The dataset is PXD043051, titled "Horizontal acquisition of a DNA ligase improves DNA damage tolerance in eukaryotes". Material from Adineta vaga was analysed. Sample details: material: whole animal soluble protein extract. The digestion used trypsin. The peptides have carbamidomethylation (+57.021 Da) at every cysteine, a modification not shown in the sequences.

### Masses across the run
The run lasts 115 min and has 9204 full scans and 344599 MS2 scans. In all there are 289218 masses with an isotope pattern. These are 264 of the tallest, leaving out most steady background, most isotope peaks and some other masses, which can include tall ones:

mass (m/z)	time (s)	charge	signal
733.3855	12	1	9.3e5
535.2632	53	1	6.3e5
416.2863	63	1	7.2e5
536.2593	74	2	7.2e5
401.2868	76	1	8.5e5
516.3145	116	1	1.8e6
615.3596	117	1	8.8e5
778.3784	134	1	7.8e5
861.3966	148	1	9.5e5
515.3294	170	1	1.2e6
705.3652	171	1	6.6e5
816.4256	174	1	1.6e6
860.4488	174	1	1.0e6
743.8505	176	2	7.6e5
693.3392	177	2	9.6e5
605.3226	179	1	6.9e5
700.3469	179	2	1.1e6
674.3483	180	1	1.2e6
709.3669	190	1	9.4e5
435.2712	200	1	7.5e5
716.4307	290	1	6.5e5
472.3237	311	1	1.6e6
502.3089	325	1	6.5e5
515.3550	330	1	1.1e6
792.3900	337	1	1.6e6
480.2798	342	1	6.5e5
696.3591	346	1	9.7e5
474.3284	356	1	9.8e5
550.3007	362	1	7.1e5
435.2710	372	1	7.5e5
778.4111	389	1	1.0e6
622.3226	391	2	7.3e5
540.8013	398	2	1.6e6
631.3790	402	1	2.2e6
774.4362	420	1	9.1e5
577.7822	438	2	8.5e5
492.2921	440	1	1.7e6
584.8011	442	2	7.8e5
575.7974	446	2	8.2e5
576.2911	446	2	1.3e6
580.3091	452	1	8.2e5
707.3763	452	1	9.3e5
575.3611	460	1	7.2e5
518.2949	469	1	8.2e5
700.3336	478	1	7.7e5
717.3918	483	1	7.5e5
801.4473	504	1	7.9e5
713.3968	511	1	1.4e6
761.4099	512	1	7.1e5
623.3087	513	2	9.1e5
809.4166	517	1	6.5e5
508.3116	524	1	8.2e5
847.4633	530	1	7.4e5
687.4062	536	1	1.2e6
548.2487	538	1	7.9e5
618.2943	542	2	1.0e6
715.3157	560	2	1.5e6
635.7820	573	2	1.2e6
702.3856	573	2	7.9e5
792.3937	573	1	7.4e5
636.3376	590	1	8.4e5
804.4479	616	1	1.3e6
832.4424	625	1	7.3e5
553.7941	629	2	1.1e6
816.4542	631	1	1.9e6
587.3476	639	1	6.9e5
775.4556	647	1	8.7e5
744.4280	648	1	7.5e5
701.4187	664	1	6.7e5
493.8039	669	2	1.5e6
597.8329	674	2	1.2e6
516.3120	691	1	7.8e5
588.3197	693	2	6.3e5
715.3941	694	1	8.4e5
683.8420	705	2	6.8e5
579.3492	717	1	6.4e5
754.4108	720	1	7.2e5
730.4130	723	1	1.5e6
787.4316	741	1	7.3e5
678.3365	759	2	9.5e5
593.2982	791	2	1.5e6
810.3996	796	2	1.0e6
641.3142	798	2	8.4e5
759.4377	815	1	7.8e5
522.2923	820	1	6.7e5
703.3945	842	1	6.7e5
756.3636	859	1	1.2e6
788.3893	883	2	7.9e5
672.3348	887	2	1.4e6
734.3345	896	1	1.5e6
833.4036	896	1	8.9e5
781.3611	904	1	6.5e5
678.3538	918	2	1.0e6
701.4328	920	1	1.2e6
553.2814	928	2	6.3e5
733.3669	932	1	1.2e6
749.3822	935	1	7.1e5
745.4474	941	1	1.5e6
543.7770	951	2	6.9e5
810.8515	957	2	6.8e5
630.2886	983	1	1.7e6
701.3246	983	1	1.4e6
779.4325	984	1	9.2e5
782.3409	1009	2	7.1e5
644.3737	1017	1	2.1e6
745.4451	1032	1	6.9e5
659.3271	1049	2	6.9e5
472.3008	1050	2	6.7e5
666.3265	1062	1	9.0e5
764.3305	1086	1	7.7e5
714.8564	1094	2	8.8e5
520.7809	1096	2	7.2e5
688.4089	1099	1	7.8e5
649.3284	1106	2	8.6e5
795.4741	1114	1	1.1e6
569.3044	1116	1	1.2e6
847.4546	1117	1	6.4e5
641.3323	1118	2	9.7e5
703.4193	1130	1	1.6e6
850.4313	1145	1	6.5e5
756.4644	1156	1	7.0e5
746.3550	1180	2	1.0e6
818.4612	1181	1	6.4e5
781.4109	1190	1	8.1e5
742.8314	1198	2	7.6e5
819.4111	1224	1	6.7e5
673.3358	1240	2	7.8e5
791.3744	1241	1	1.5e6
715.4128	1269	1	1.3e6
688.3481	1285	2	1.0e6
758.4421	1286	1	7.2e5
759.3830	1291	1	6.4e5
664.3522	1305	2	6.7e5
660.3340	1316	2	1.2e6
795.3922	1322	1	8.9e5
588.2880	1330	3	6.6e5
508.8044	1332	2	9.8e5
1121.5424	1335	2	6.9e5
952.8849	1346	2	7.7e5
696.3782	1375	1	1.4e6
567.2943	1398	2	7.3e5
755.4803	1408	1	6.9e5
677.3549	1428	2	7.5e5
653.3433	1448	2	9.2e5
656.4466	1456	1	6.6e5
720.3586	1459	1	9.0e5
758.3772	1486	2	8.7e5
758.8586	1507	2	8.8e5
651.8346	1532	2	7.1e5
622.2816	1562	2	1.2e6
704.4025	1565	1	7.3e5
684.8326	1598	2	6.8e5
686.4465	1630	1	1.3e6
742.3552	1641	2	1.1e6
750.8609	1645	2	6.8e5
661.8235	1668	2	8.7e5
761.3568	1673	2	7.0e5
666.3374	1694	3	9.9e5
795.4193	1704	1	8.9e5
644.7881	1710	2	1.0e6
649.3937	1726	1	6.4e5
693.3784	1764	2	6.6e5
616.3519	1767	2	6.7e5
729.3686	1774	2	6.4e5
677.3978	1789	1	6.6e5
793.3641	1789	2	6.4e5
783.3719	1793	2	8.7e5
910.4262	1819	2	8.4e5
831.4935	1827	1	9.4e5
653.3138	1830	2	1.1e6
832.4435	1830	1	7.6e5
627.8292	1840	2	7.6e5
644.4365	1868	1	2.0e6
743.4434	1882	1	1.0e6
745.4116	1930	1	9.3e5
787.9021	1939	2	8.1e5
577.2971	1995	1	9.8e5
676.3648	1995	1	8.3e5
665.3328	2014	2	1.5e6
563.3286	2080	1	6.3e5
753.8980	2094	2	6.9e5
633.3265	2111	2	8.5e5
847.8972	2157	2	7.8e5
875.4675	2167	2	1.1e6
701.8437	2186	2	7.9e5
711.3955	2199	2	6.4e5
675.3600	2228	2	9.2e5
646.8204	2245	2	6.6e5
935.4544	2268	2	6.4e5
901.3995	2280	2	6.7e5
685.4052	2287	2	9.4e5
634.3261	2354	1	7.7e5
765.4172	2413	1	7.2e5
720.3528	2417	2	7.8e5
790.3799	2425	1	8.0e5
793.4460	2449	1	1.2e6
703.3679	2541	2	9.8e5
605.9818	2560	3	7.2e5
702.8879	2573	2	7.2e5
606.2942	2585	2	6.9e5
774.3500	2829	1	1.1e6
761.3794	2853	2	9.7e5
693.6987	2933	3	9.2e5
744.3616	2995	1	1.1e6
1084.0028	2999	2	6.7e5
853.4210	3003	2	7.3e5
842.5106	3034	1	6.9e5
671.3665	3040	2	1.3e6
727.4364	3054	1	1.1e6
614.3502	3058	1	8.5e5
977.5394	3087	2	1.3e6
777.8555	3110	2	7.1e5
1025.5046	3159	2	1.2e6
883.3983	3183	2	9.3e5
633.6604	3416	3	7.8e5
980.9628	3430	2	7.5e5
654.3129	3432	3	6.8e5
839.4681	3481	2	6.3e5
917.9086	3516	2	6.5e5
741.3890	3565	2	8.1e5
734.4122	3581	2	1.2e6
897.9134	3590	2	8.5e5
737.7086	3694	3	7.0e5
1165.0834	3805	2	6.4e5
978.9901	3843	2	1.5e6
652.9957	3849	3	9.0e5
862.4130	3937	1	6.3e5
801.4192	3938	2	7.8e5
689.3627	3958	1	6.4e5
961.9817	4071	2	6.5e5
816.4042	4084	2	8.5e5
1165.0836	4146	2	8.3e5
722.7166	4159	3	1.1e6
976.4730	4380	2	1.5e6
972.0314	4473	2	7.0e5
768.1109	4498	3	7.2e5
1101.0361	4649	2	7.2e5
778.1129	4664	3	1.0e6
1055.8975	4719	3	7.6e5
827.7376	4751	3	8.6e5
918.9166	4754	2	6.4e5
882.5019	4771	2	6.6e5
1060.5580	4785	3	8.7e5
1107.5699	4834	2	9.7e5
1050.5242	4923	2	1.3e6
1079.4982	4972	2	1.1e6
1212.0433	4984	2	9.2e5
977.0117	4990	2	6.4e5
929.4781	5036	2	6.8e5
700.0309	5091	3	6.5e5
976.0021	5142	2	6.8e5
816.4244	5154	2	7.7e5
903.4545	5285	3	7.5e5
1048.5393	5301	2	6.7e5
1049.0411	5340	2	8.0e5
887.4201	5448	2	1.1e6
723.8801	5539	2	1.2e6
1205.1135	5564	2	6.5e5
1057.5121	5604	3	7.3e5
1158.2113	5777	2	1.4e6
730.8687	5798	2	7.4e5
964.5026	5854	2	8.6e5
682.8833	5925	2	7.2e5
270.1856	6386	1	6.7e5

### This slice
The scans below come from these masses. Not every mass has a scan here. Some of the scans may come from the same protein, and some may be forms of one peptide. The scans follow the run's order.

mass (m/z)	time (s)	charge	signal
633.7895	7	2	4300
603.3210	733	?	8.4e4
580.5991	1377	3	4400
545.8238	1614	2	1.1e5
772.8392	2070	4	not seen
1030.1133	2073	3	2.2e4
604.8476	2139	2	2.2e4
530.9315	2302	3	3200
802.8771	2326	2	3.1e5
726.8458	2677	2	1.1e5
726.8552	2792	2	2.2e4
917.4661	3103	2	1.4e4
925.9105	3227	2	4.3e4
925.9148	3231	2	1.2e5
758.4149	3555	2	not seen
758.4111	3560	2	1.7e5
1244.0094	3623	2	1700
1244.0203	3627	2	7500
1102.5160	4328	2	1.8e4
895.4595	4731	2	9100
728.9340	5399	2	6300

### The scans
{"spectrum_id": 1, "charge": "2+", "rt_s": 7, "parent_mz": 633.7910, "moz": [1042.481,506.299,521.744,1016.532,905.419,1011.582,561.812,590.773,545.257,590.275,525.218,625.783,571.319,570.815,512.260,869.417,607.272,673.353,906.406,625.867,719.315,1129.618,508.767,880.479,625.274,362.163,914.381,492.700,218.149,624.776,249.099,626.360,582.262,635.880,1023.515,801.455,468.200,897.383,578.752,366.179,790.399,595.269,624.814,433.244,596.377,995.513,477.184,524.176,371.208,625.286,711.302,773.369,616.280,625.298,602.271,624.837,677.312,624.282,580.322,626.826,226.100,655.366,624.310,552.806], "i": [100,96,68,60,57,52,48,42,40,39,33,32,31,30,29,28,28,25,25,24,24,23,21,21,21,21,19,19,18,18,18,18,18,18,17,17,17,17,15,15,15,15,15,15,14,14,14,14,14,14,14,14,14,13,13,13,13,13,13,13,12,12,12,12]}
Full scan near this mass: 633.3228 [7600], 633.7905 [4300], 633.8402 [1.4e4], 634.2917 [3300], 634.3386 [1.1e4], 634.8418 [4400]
Plausible peptides:
1. SHHDIETDNAK [secure, 99%]
Protein: a variant or close relative of Protein transport protein SEC23 (EDS130_LOCUS5423, A0A815U7E5, Adineta ricciae)
Fragment ions:
ion	m/z
y2	218.149
b3	362.163
internal HDI	366.179
b8^2	468.200
b4	477.184
y9^2	521.744
b9^2	525.218
b5	590.275
p-H2O^2	624.776
p-NH3^2	625.274
y6	677.312
b6	719.315
y7-NH3	773.369
y7	790.399
y8	905.419
y9	1042.481

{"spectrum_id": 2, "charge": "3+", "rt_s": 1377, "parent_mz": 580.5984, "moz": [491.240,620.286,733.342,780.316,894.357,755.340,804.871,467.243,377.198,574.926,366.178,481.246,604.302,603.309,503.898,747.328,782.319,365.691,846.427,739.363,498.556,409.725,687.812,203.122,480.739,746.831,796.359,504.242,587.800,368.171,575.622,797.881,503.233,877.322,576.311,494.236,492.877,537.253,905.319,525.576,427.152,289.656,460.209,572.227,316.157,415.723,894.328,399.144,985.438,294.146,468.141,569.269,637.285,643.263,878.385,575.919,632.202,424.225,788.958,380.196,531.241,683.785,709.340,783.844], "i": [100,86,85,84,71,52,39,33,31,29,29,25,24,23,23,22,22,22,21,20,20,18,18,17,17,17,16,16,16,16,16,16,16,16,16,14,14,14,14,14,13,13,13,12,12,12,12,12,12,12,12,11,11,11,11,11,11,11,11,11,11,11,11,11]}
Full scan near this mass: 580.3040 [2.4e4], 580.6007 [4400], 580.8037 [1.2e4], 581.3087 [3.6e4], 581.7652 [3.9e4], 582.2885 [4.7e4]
Plausible peptides:
1. MVHVHELNCENMAR [secure, 99%]
Protein: Protein transport protein SEC23 (EDS130_LOCUS5423, A0A815U7E5, Adineta ricciae)
Fragment ions:
ion	m/z
a2	203.122
internal VHE	366.178
b3	368.171
y3	377.198
internal HEL	380.196
b4	467.243
b8^2	480.739
y4	491.240
internal HELN	494.236
internal HVHE	503.233
y12^3	503.898
p-NH3^3	574.926
a5	576.311
b5	604.302
y5	620.286
y10^2	637.285
b6	733.342
y12-NH3^2	746.831
y12-NH3^2+i	747.328
y12^2	755.340
y6	780.316
y13-NH3^2	796.359
y13^2	804.871
b7	846.427
y7-NH3	877.322
y7	894.357

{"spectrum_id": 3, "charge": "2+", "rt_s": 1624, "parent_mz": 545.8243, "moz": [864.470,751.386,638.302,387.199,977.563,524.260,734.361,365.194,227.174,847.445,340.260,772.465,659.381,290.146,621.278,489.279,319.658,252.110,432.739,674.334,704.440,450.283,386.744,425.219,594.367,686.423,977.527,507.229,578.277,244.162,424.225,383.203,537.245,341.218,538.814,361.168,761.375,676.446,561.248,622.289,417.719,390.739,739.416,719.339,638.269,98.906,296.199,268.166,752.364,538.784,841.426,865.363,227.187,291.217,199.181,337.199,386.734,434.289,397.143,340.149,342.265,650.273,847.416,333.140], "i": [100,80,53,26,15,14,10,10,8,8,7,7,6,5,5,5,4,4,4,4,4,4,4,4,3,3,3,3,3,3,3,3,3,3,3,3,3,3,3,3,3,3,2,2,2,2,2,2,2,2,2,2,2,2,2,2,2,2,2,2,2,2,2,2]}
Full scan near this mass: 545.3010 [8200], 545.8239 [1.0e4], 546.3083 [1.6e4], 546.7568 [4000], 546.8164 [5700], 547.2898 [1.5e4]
Plausible peptides:
1. LIILNHPDR [secure, 99%]
Protein: J domain-containing protein (EDS130_LOCUS27092, A0A814ZJ29, Adineta ricciae)
Fragment ions:
ion	m/z
a2	199.181
b2	227.174
internal NH	252.110
y2	290.146
y5^2	319.658
b3	340.260
internal ILN	341.218
internal LNH	365.194
y3	387.199
y7-NH3^2	424.225
y7^2	432.739
y8^2	489.279
y4-NH3	507.229
y4	524.260
y5-NH3	621.278
y5	638.302
b6	704.440
y6-NH3	734.361
y6	751.386
y7-NH3	847.445
y7	864.470
y8	977.563

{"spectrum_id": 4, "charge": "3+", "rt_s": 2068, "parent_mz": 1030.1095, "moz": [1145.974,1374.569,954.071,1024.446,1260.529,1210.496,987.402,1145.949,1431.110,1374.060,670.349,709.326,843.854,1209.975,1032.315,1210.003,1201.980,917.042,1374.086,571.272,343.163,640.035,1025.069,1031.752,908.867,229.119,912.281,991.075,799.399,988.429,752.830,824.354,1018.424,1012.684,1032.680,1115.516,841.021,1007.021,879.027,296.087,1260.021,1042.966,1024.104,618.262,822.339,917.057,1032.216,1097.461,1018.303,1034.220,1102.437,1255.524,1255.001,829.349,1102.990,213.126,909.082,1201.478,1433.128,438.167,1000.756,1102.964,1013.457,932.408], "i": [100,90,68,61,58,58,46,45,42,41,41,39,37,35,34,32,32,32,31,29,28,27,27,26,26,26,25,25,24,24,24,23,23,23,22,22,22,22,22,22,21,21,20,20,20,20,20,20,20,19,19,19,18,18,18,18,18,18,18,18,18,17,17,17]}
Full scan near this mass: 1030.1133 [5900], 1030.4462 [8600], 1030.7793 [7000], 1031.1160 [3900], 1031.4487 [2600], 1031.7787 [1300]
Plausible peptides:
1. VEIGGDVQSTDGTEPSHMHTADDENYQR [probable, 90%]
Protein: galactosylceramidase (XAT740_LOCUS33577, A0A815K431, Adineta ricciae)
Fragment ions:
ion	m/z
b2	229.119
internal DVQ	343.163
b6	571.272
b7	670.349
y5	709.326
y6	824.354
y26^3	954.071
p-H2O^3	1024.104
p-NH3^3	1024.446
y19^2	1102.437
y20^2	1145.974
y21-NH3^2	1201.478
y21-NH3^2+i	1201.980
y21^2	1210.003
y21^2+i	1210.496
b24^2	1255.001
y25^2	1374.060
y25^2+i	1374.569

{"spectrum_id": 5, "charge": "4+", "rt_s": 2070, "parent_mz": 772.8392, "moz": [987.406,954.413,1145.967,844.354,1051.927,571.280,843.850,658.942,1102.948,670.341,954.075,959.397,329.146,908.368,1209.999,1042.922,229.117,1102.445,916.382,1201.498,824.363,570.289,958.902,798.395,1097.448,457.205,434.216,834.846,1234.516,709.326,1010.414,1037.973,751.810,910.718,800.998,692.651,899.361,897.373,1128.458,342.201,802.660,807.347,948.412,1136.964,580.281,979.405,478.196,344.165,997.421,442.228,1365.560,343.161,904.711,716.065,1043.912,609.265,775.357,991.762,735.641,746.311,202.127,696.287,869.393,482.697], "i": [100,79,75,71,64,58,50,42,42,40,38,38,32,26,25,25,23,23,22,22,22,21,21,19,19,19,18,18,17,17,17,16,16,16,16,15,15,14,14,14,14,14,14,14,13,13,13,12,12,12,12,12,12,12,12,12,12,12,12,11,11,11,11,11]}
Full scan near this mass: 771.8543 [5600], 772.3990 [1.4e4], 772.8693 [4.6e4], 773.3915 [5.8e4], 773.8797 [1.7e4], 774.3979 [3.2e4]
Same neutral mass as scan 4, in a different charge state and at about the same time. The peaks in common include scan 4's b6, b7, y5, y6, y19^2, y20^2, y21^2 and y26^3.
Plausible peptides:
1. VEIGGDVQSTDGTEPSHMHTADDENYQR [probable, 90%]
Protein: galactosylceramidase (XAT740_LOCUS33577, A0A815K431, Adineta ricciae)
Fragment ions:
ion	m/z
b2	229.117
internal GGDV	329.146
b3	342.201
internal DVQ	343.161
b6	571.280
y4	580.281
b7	670.341
y5	709.326
b8	798.395
y6	824.363
y24^3	897.373
y25^3	916.382
y26^3	954.075
y26^3+i	954.413
y8	1010.414
y18-H2O^2	1042.922
y18^2	1051.927
y19^2	1102.445
y19^2+i	1102.948
y20-H2O^2	1136.964
y20^2	1145.967
y21-NH3^2	1201.498
y21^2	1209.999
y25-NH3^2	1365.560

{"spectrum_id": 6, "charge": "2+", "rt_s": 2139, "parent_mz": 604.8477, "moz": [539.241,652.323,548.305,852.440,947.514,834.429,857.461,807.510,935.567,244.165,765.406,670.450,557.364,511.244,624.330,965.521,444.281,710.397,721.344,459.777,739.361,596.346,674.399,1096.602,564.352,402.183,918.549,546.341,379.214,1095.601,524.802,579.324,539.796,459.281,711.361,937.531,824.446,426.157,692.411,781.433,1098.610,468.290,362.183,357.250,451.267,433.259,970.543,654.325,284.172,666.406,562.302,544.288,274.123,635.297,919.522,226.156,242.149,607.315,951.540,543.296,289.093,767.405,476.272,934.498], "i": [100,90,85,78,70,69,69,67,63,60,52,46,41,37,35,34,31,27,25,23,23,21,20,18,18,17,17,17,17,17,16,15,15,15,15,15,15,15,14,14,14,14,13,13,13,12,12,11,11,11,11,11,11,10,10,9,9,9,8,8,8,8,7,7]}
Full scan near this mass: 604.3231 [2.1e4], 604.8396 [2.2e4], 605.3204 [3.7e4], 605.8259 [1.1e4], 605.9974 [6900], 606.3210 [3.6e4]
Plausible peptides:
1. ICQHILSLPK [secure, 99%]
Protein: ACB domain-containing protein (EDS130_LOCUS27383, A0A814ZBI5, Adineta ricciae)
Fragment ions:
ion	m/z
y2-H2O	226.156
y2	244.165
b2	274.123
y3	357.250
b3	402.183
internal CQH	426.157
y4	444.281
internal HILS	451.267
y8-H2O^2	459.281
y8-NH3^2	459.777
y8^2	468.290
a4	511.244
b4	539.241
y9-NH3^2	539.796
y9^2	548.305
y5	557.364
a5	624.330
b5-NH3	635.297
b5	652.323
y6	670.450
b6	765.406
y7	807.510
a7	824.446
b7-H2O	834.429
b7	852.440
y8-NH3	918.549
y8	935.567
a8	937.531
b8-H2O	947.514
b8	965.521
y9	1095.601
y9+i	1096.602

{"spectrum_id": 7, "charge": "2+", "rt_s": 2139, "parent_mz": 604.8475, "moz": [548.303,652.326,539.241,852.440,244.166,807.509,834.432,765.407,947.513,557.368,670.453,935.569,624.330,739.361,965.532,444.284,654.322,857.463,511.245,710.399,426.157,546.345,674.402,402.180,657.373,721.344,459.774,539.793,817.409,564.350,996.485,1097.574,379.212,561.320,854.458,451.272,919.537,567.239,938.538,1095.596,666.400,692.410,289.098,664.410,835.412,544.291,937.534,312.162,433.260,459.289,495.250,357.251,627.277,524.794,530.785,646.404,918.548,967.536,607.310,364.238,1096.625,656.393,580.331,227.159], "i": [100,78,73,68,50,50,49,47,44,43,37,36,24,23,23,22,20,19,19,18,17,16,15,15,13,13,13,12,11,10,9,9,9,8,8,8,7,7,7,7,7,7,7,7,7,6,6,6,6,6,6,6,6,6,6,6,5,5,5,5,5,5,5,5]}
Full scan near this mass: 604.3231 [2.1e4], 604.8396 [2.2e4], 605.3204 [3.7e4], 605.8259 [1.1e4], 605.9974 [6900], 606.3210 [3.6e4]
Same precursor as scan 6 and at about the same time. Shared peaks include scan 6's y3, y4, y5, y6, y7, y8, y9 and y9^2.
Plausible peptides:
1. ICQHILSLPK [secure, 99%]
Protein: ACB domain-containing protein (EDS130_LOCUS27383, A0A814ZBI5, Adineta ricciae)
Fragment ions:
ion	m/z
y2	244.166
internal CQ	289.098
y3	357.251
internal HIL	364.238
internal QHI	379.212
b3	402.180
internal CQH	426.157
y4	444.284
y8-H2O^2	459.289
y8-NH3^2	459.774
a4	511.245
b4	539.241
y9-NH3^2	539.793
y9^2	548.303
y5	557.368
a5	624.330
b5	652.326
y6	670.453
b6	765.407
y7	807.509
b7-H2O	834.432
b7-NH3	835.412
b7	852.440
y8-NH3	918.548
y8	935.569
a8	937.534
a8+i	938.538
b8-H2O	947.513
b8	965.532
y9	1095.596

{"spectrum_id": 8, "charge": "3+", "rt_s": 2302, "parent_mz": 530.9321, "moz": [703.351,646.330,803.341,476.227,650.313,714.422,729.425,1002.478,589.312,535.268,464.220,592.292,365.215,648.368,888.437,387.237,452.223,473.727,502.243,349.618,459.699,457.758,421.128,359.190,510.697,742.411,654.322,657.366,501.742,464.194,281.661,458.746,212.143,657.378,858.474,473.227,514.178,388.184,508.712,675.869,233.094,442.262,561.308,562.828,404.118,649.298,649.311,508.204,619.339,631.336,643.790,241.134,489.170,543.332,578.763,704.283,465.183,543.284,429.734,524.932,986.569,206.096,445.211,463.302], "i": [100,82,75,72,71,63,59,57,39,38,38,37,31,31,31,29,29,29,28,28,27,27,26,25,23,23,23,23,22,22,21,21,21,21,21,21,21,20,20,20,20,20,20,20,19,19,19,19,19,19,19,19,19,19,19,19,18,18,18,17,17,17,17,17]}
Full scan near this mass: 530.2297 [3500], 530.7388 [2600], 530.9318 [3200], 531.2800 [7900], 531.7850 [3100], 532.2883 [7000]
Plausible peptides:
1. RFDGIGGLS[-18.0106]GGGCVTR [probable, 85%]
Protein: galactosylceramidase (XAT740_LOCUS33577, A0A815K431, Adineta ricciae)
Fragment ions:
ion	m/z
y8^2	388.184
y10-H2O^2	464.220
y10^2	473.227
b4	476.227
y11^2	501.742
p-H2O^3	524.932
y4	535.268
b5	589.312
y5	592.292
b6	646.330
y6	649.311
b7	703.351
y9	888.437
y11	1002.478

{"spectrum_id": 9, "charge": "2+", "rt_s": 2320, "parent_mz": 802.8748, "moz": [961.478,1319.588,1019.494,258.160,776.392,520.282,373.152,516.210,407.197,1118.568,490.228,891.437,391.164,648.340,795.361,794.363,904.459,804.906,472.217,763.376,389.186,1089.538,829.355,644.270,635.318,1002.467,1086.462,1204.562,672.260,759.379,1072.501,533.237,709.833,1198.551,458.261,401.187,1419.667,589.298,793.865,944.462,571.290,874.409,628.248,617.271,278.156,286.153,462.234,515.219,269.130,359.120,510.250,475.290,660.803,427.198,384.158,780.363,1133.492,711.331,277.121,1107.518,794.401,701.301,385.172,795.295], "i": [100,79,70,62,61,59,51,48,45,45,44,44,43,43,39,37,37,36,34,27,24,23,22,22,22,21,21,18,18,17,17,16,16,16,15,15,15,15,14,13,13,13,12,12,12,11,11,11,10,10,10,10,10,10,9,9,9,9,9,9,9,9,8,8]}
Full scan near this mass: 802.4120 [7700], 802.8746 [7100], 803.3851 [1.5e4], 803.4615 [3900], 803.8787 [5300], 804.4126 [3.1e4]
Plausible peptides:
1. WVDDQGQQQIEMK [secure, 99%]
Protein: Lipocalin/cytosolic fatty-acid binding domain-containing protein (IZO911_LOCUS6397, A0A818NKQ2, Adineta steineri)
Fragment ions:
ion	m/z
a2	258.160
y2	278.156
b2	286.153
internal DDQ	359.120
y3-H2O	389.186
b3	401.187
y3	407.197
b4	516.210
y4	520.282
b5	644.270
y5	648.340
y12^2	709.833
y6-NH3	759.379
y6	776.392
p-H2O^2	793.865
p-NH3^2	794.363
b7	829.355
y7	904.459
y8-NH3	944.462
y8	961.478
y9-NH3	1072.501
y9	1089.538
b10	1198.551
y10	1204.562
y11	1319.588

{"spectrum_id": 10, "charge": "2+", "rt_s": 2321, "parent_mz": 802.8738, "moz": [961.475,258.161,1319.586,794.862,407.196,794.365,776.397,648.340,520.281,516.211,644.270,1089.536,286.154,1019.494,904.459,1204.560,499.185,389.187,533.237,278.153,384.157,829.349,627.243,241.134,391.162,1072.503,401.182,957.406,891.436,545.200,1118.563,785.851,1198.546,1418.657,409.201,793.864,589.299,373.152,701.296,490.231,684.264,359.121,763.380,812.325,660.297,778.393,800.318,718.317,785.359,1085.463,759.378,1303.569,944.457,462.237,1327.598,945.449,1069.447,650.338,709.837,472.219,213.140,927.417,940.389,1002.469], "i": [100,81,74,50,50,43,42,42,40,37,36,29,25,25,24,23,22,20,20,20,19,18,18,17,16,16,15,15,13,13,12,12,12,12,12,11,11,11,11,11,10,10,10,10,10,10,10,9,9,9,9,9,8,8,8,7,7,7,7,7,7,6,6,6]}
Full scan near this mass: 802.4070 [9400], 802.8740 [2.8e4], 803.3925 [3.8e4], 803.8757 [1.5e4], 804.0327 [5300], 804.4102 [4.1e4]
Same precursor as scan 9 and at about the same time. Shared peaks include that scan's y5, y6, y7, y8, y9, y10, y11 and y12^2.
Plausible peptides:
1. WVDDQGQQQIEMK [secure, 99%]
Protein: Lipocalin/cytosolic fatty-acid binding domain-containing protein (IZO911_LOCUS6397, A0A818NKQ2, Adineta steineri)
Fragment ions:
ion	m/z
a2	258.161
y2	278.153
b2	286.154
internal DDQ	359.121
y3-H2O	389.187
b3	401.182
y3	407.196
b4	516.211
y4	520.281
b5-NH3	627.243
b5	644.270
y5	648.340
y11^2	660.297
b6-NH3	684.264
b6	701.296
y12^2	709.837
y6-NH3	759.378
y6	776.397
p-H2O^2	793.864
p-NH3^2	794.365
p-NH3^2+i	794.862
b7-NH3	812.325
b7	829.349
y7	904.459
b8-NH3	940.389
y8-NH3	944.457
b8	957.406
y8	961.475
y9-NH3	1072.503
b9	1085.463
y9	1089.536
b10	1198.546
y10	1204.560
y11	1319.586
b11	1327.598
y12	1418.657

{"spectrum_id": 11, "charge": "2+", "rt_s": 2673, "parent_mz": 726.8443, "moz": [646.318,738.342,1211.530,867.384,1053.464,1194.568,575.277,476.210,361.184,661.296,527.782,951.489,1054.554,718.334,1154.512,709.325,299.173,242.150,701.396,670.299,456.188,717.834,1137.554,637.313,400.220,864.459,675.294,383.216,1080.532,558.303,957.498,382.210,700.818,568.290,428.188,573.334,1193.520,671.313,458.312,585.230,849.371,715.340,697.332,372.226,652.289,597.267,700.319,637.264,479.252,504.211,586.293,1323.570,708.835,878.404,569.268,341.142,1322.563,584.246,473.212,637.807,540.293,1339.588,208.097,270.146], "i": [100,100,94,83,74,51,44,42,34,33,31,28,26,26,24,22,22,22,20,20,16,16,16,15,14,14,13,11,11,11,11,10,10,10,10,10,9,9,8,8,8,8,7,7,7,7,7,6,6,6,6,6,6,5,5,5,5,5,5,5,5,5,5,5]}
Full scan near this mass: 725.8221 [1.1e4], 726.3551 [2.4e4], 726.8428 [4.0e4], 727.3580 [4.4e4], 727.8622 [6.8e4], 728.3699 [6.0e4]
Plausible peptides:
1. LQGTWEYVDGER [secure, 99%]
Protein: Lipocalin/cytosolic fatty-acid binding domain-containing protein (IZO911_LOCUS6397, A0A818NKQ2, Adineta steineri)
Fragment ions:
ion	m/z
b2	242.150
b3	299.173
y3	361.184
a4	372.226
b4-H2O	382.210
b4	400.220
internal QGTW	473.212
y4	476.210
a5	558.303
b5-H2O	568.290
b5-NH3	569.268
y5	575.277
b5	586.293
y10-H2O^2	597.267
y11-H2O^2	661.296
y11^2	670.299
b6-H2O	697.332
b6	715.340
p-H2O^2	717.834
p-NH3^2	718.334
y6	738.342
y7-H2O	849.371
y7	867.384
b7	878.404
y8	1053.464
y9	1154.512
y10-H2O	1193.520
y10	1211.530
y11-NH3	1322.563
y11-NH3+i	1323.570
y11	1339.588

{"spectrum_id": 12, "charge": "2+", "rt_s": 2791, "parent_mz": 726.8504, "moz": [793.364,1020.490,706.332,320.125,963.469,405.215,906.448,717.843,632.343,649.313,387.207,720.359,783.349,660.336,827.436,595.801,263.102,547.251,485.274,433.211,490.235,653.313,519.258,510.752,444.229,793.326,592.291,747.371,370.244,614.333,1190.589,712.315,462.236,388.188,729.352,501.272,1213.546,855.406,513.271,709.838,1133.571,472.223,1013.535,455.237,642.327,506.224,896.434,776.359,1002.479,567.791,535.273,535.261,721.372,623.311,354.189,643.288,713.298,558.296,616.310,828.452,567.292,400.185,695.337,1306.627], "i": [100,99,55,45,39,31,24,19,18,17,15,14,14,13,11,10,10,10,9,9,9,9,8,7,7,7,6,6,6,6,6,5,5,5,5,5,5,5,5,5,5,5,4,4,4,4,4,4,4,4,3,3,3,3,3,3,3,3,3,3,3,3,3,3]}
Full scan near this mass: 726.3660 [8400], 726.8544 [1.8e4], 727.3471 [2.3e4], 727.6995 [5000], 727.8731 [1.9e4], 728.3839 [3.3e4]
Relative to scan 8, the neutral mass is about 138.09 Da lighter. Recurring here: scan 8's y4, y5 and y6.
Plausible peptides:
1. FDGIGGLSGGGCVTR [secure, 99%]
Protein: galactosylceramidase (XAT740_LOCUS33577, A0A815K431, Adineta ricciae)
Fragment ions:
ion	m/z
b2	263.102
b3	320.125
a4	405.215
b4	433.211
a5	462.236
b5-H2O	472.223
b5	490.235
y11^2	510.752
a6	519.258
y4	535.261
b6	547.251
y12-H2O^2	558.296
y12^2	567.292
y12^2+i	567.791
y5	592.291
y13^2	595.801
a7	632.343
b7-H2O	642.327
y6	649.313
y14^2	653.313
b7	660.336
y7	706.332
p-H2O^2	717.843
b8-H2O	729.352
b8	747.371
y8	793.364
y9	906.448
y10	963.469
y11-H2O	1002.479
y11	1020.490
y12	1133.571
y13	1190.589

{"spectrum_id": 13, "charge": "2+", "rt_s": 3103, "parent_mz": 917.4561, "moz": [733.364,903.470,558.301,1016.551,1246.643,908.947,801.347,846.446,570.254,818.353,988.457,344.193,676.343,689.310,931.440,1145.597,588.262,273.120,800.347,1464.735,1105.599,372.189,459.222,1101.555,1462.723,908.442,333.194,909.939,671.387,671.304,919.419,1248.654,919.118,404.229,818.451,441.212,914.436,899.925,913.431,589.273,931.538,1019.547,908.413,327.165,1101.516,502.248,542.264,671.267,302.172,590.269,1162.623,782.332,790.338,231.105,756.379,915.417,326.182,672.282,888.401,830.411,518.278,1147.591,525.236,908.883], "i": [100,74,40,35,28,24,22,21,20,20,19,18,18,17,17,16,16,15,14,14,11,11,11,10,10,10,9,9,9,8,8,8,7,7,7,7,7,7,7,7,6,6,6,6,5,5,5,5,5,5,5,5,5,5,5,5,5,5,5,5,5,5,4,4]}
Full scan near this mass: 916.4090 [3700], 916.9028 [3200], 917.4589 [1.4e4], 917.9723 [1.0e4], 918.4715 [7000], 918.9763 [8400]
Plausible peptides:
1. ASNVSETELGIGGTNAWK [secure, 99%]
Protein: Protein transport protein SEC23 (EDS130_LOCUS5423, A0A815U7E5, Adineta ricciae)
Fragment ions:
ion	m/z
b3	273.120
y2	333.194
a4	344.193
b4	372.189
y3	404.229
b5-H2O	441.212
b5	459.222
y4	518.278
b6-H2O	570.254
b6	588.262
b7-H2O	671.304
b7-NH3	672.282
y6	676.343
b7	689.310
y7	733.364
b8-H2O	800.347
b8	818.353
y8	846.446
y9	903.470
p-H2O^2	908.442
p-NH3^2	908.947
b9-H2O	913.431
b9-H2O+i	914.436
b9	931.440
b10	988.457
y10	1016.551
b11	1101.555
y11	1145.597
y12	1246.643
y14	1462.723

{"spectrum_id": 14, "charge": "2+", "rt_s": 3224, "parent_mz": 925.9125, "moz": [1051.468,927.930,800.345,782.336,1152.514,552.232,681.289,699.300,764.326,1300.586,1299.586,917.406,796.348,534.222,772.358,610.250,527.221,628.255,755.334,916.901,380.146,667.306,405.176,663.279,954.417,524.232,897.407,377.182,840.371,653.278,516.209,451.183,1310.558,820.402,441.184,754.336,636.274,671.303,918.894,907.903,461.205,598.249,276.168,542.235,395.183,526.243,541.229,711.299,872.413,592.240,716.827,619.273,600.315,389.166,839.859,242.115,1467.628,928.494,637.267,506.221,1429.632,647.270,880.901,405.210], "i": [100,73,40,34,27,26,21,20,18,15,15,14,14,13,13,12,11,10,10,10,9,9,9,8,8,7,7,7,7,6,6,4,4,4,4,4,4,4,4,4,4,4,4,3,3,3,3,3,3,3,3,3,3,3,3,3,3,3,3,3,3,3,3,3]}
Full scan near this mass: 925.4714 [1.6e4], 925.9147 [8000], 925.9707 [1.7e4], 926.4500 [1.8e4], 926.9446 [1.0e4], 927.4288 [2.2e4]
Plausible peptides: unidentified

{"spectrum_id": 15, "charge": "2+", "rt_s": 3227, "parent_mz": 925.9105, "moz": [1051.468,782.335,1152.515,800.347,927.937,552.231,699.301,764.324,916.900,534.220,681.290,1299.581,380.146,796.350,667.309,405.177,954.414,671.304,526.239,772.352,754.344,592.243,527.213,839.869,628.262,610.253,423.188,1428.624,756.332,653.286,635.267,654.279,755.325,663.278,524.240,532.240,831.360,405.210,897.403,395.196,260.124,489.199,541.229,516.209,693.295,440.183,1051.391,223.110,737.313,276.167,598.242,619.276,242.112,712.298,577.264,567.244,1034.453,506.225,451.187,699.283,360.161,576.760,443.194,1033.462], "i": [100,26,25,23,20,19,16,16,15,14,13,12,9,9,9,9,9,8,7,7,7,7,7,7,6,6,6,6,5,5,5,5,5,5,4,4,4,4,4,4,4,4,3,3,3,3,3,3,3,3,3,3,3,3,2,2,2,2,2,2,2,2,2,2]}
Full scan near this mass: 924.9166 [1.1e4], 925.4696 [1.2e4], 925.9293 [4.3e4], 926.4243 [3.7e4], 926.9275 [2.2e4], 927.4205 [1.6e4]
Plausible peptides: not identified

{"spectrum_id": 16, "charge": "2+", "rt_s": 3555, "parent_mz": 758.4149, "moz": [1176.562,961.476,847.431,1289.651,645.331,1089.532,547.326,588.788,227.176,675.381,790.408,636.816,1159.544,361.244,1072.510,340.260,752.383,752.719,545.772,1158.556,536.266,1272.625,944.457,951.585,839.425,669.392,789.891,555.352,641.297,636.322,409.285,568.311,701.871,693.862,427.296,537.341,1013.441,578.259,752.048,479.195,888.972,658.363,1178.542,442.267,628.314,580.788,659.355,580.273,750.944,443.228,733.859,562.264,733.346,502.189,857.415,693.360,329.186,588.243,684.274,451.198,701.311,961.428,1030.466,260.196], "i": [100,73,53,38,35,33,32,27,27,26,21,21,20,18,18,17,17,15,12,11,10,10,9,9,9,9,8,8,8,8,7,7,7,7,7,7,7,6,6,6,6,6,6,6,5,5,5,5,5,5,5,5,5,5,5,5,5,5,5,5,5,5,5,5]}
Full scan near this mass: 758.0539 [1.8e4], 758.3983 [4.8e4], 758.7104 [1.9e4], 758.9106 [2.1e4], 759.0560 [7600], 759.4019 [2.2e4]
Plausible peptides:
1. LIISQNGDRW[+15.9949]GLK [favoured, 70%]
Protein: Lipocalin/cytosolic fatty-acid binding domain-containing protein (IZO911_LOCUS6397, A0A818NKQ2, Adineta steineri), if the peptide is right
Fragment ions:
ion	m/z
b2	227.176
y2	260.196
b3	340.260
b4-H2O	409.285
b4	427.296
internal IISQ	442.267
y9-H2O^2	536.266
b5-H2O	537.341
b5	555.352
y10-NH3^2	580.273
y10^2	588.788
y11-H2O^2	636.322
y11-NH3^2	636.816
y11^2	645.331
y5-NH3	658.363
b6	669.392
y5	675.381
y12-NH3^2	693.360
y12-NH3^2+i	693.862
y12^2	701.871
y6	790.408
y7	847.431
y8-NH3	944.457
y8	961.476
y9-NH3	1072.510
y9	1089.532
y10-H2O	1158.556
y10-NH3	1159.544
y10	1176.562
y11-NH3	1272.625
y11	1289.651

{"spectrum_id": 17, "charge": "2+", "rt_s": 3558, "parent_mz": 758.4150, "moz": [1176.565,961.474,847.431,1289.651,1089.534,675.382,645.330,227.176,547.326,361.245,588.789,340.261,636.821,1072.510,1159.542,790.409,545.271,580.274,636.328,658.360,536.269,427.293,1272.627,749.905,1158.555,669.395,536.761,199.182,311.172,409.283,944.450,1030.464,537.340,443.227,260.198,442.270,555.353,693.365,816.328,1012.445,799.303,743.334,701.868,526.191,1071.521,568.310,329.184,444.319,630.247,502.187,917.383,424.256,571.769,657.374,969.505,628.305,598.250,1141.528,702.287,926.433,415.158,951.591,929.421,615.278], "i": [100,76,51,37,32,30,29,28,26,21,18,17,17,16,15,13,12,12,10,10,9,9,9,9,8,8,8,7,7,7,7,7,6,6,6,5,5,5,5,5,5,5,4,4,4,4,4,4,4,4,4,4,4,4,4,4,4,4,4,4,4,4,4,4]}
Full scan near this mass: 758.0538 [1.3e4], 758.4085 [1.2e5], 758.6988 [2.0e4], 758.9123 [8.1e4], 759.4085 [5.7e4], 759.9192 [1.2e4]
Plausible peptides:
1. LIISQNGDRW[+15.9949]GLK [favoured, 70%]
Protein: Lipocalin/cytosolic fatty-acid binding domain-containing protein (IZO911_LOCUS6397, A0A818NKQ2, Adineta steineri), if the peptide is right
Fragment ions:
ion	m/z
a2	199.182
b2	227.176
y2	260.198
b3	340.261
b4-H2O	409.283
b4	427.293
y9-H2O^2	536.269
y9-NH3^2	536.761
b5-H2O	537.340
y9^2	545.271
b5	555.353
y10-NH3^2	580.274
y10^2	588.789
y11-H2O^2	636.328
y11-NH3^2	636.821
y11^2	645.330
y5-NH3	658.360
b6	669.395
y5	675.382
y12-NH3^2	693.365
y12^2	701.868
p-NH3^2	749.905
y6	790.409
y7	847.431
y8-NH3	944.450
y8	961.474
y9-H2O	1071.521
y9-NH3	1072.510
y9	1089.534
y10-H2O	1158.555
y10-NH3	1159.542
y10	1176.565
y11-NH3	1272.627
y11	1289.651

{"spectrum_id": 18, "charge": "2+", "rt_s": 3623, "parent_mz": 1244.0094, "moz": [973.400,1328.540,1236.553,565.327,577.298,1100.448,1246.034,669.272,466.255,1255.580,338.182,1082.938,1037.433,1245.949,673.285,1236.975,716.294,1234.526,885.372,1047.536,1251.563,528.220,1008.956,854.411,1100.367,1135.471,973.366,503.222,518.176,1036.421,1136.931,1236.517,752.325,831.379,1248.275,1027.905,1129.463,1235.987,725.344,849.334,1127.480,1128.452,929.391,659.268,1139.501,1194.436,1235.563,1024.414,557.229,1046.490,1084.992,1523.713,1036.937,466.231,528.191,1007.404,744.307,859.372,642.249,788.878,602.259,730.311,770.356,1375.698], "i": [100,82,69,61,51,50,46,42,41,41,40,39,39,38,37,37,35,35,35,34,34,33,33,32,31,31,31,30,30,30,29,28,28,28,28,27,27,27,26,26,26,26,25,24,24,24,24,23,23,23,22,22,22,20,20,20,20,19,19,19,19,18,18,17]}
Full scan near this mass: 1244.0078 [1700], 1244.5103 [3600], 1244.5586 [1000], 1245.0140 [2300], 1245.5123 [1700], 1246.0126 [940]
Plausible peptides:
1. SEAQQWQDWAEENCCVQYR [secure, 99%]
Protein: non-specific serine/threonine protein kinase (IZO911_LOCUS27258, A0A818R5M6, Adineta steineri)
Fragment ions:
ion	m/z
y2	338.182
y5	725.344
b6	730.311
y6	885.372
b8	973.400
y15-NH3^2	1027.905
y15^2	1036.421
y16^2	1100.448
y8	1128.452
y8+i	1129.463
y10	1328.540

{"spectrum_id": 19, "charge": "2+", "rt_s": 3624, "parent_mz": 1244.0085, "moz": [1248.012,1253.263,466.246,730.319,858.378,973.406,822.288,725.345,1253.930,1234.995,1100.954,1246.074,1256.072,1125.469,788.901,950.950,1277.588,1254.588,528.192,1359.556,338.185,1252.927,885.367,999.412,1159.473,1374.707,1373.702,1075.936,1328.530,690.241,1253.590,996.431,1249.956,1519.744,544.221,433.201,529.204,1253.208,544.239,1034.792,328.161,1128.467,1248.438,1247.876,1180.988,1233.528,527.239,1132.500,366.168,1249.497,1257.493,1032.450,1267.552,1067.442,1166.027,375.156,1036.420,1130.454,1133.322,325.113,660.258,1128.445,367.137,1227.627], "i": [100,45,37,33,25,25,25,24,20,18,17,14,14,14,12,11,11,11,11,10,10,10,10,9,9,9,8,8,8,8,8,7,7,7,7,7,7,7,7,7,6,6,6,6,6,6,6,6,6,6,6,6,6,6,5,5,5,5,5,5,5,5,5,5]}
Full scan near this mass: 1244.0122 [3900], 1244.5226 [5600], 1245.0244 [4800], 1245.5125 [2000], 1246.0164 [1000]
The same precursor as scan 18 and at about the same time. The peaks in common include that scan's b6, b8, y2, y5, y6, y8, y10 and y15^2.
Plausible peptides:
1. SEAQQWQDWAEENCCVQYR [secure, 99%]
Protein: non-specific serine/threonine protein kinase (IZO911_LOCUS27258, A0A818R5M6, Adineta steineri)
Fragment ions:
ion	m/z
internal AQQ	328.161
y2	338.185
y3	466.246
b5	544.239
y5	725.345
b6	730.319
b7	858.378
y6	885.367
b8	973.406
y7	999.412
y15^2	1036.420
y8	1128.467
b9	1159.473
p-H2O^2	1234.995
y9	1257.493
y10	1328.530
b11	1359.556

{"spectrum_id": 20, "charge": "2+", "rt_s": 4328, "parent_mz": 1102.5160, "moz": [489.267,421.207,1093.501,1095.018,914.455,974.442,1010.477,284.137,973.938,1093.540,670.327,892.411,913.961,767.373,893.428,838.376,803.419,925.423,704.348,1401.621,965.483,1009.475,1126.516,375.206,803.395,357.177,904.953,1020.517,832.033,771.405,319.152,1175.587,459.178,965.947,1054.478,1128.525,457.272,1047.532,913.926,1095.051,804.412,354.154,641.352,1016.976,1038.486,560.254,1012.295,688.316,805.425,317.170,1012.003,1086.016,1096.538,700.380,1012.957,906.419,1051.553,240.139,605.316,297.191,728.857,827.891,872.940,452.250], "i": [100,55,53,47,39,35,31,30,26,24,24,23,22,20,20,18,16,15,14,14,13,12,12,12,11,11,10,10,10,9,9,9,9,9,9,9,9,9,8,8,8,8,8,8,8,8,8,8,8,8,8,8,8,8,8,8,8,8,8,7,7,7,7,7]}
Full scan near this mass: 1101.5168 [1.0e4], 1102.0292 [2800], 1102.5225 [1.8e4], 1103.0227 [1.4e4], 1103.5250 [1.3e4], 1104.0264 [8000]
Plausible peptides: none found

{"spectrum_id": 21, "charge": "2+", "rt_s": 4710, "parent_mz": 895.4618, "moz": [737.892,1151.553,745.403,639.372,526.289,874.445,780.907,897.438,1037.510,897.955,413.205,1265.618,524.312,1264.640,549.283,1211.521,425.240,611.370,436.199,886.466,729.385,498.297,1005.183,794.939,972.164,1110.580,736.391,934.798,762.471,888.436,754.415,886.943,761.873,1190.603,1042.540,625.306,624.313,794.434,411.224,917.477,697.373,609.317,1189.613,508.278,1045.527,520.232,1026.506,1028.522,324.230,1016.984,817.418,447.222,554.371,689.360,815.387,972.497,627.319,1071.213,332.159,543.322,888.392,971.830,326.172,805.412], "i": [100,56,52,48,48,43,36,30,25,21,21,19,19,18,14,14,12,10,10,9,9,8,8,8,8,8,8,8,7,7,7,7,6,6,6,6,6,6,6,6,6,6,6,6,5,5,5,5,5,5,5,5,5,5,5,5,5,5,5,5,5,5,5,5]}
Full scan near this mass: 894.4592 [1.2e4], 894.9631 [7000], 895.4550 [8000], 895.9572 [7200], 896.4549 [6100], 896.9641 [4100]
Plausible peptides:
1. LDLP[+15.9949]AINYEPVLCTR [favoured, 70%]
Protein: Protein transport protein SEC23 (EDS130_LOCUS5423, A0A815U7E5, Adineta ricciae), if the peptide is right
Fragment ions:
ion	m/z
internal EPV	326.172
internal DLP[+15.9949]A	413.205
y3	436.199
a5	498.297
b5-H2O	508.278
b5	526.289
y4	549.283
y10-NH3^2	624.313
b6	639.372
b7-NH3	736.391
y6	745.403
y7	874.445
p-H2O^2	886.466
p-NH3^2	886.943
y8	1037.510
b9	1045.527
y9	1151.553
y10	1264.640

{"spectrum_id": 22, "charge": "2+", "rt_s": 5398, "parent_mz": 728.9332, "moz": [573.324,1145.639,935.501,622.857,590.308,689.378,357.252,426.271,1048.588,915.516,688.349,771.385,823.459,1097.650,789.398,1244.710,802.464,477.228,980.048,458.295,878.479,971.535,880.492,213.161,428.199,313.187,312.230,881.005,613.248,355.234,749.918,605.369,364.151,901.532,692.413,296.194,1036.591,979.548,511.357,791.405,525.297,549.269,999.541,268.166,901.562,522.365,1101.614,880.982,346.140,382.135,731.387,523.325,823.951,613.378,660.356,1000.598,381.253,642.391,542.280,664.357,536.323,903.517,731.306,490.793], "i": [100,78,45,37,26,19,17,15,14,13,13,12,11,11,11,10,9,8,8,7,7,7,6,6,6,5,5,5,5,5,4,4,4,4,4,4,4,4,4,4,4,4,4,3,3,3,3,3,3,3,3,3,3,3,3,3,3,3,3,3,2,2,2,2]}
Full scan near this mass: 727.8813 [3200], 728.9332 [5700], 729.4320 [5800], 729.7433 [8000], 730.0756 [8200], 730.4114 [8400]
Plausible peptides:
1. LVVPLGCLFTPLK [secure, 99%]
Protein: Protein transport protein SEC23 (EDS130_LOCUS5423, A0A815U7E5, Adineta ricciae)
Fragment ions:
ion	m/z
b2	213.161
internal PLG	268.166
b3	312.230
y3	357.252
internal PLGC	428.199
y4	458.295
b5	522.365
y10^2	573.324
y5	605.369
y11^2	622.857
internal PLGCLF	688.349
y7	878.479
y8	935.501
y9	1048.588
y10	1145.639
y11	1244.710

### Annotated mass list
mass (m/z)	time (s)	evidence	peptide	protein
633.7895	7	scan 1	SHHDIETDNAK	a variant or close relative of Protein transport protein SEC23 (A0A815U7E5)
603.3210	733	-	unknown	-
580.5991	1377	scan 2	MVHVHELNCENMAR	Protein transport protein SEC23 (A0A815U7E5)
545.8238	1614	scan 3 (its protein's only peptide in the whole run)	LIILNHPDR	J domain-containing protein (A0A814ZJ29) (rests on one peptide)
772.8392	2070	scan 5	VEIGGDVQSTDGTEPSHMHTADDENYQR	galactosylceramidase (A0A815K431)
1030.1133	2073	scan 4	VEIGGDVQSTDGTEPSHMHTADDENYQR	galactosylceramidase (A0A815K431)
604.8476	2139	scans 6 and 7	ICQHILSLPK	ACB domain-containing protein (A0A814ZBI5)
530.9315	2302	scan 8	RFDGIGGLS[-18.0106]GGGCVTR	galactosylceramidase (A0A815K431)
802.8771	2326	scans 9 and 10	WVDDQGQQQIEMK	Lipocalin/cytosolic fatty-acid binding domain-containing protein (A0A818NKQ2)
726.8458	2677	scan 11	LQGTWEYVDGER	Lipocalin/cytosolic fatty-acid binding domain-containing protein (A0A818NKQ2)
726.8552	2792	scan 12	FDGIGGLSGGGCVTR	galactosylceramidase (A0A815K431)
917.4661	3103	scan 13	ASNVSETELGIGGTNAWK	Protein transport protein SEC23 (A0A815U7E5)
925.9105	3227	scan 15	unknown	-
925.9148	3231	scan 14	unknown	-
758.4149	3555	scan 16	LIISQNGDRW[+15.9949]GLK (uncertain)	Lipocalin/cytosolic fatty-acid binding domain-containing protein (A0A818NKQ2), if the peptide is right
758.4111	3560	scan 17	LIISQNGDRW[+15.9949]GLK (uncertain)	Lipocalin/cytosolic fatty-acid binding domain-containing protein (A0A818NKQ2), if the peptide is right
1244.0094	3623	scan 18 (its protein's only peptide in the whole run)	SEAQQWQDWAEENCCVQYR	non-specific serine/threonine protein kinase (A0A818R5M6) (rests on one peptide)
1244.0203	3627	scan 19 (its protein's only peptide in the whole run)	SEAQQWQDWAEENCCVQYR	non-specific serine/threonine protein kinase (A0A818R5M6) (rests on one peptide)
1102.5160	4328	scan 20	unknown	-
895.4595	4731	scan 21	LDLP[+15.9949]AINYEPVLCTR (uncertain)	Protein transport protein SEC23 (A0A815U7E5), if the peptide is right
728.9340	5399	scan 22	LVVPLGCLFTPLK	Protein transport protein SEC23 (A0A815U7E5)

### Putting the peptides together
- Scans 1, 2, 13 and 22: 4 peptides of Protein transport protein SEC23 (EDS130_LOCUS5423, A0A815U7E5, Adineta ricciae) or of its close relatives. Scan 21 may belong here too.
- Scans 4, 5, 8 and 12: 3 peptides of galactosylceramidase (XAT740_LOCUS33577, A0A815K431, Adineta ricciae). These scans cover residues 40-55 and 86-113 of its 661 residues.
- Scans 9, 10 and 11: 2 peptides of Lipocalin/cytosolic fatty-acid binding domain-containing protein (IZO911_LOCUS6397, A0A818NKQ2, Adineta steineri). These scans cover residues 10-21 and 114-126 of its 140 residues. Scans 16 and 17 may belong here too.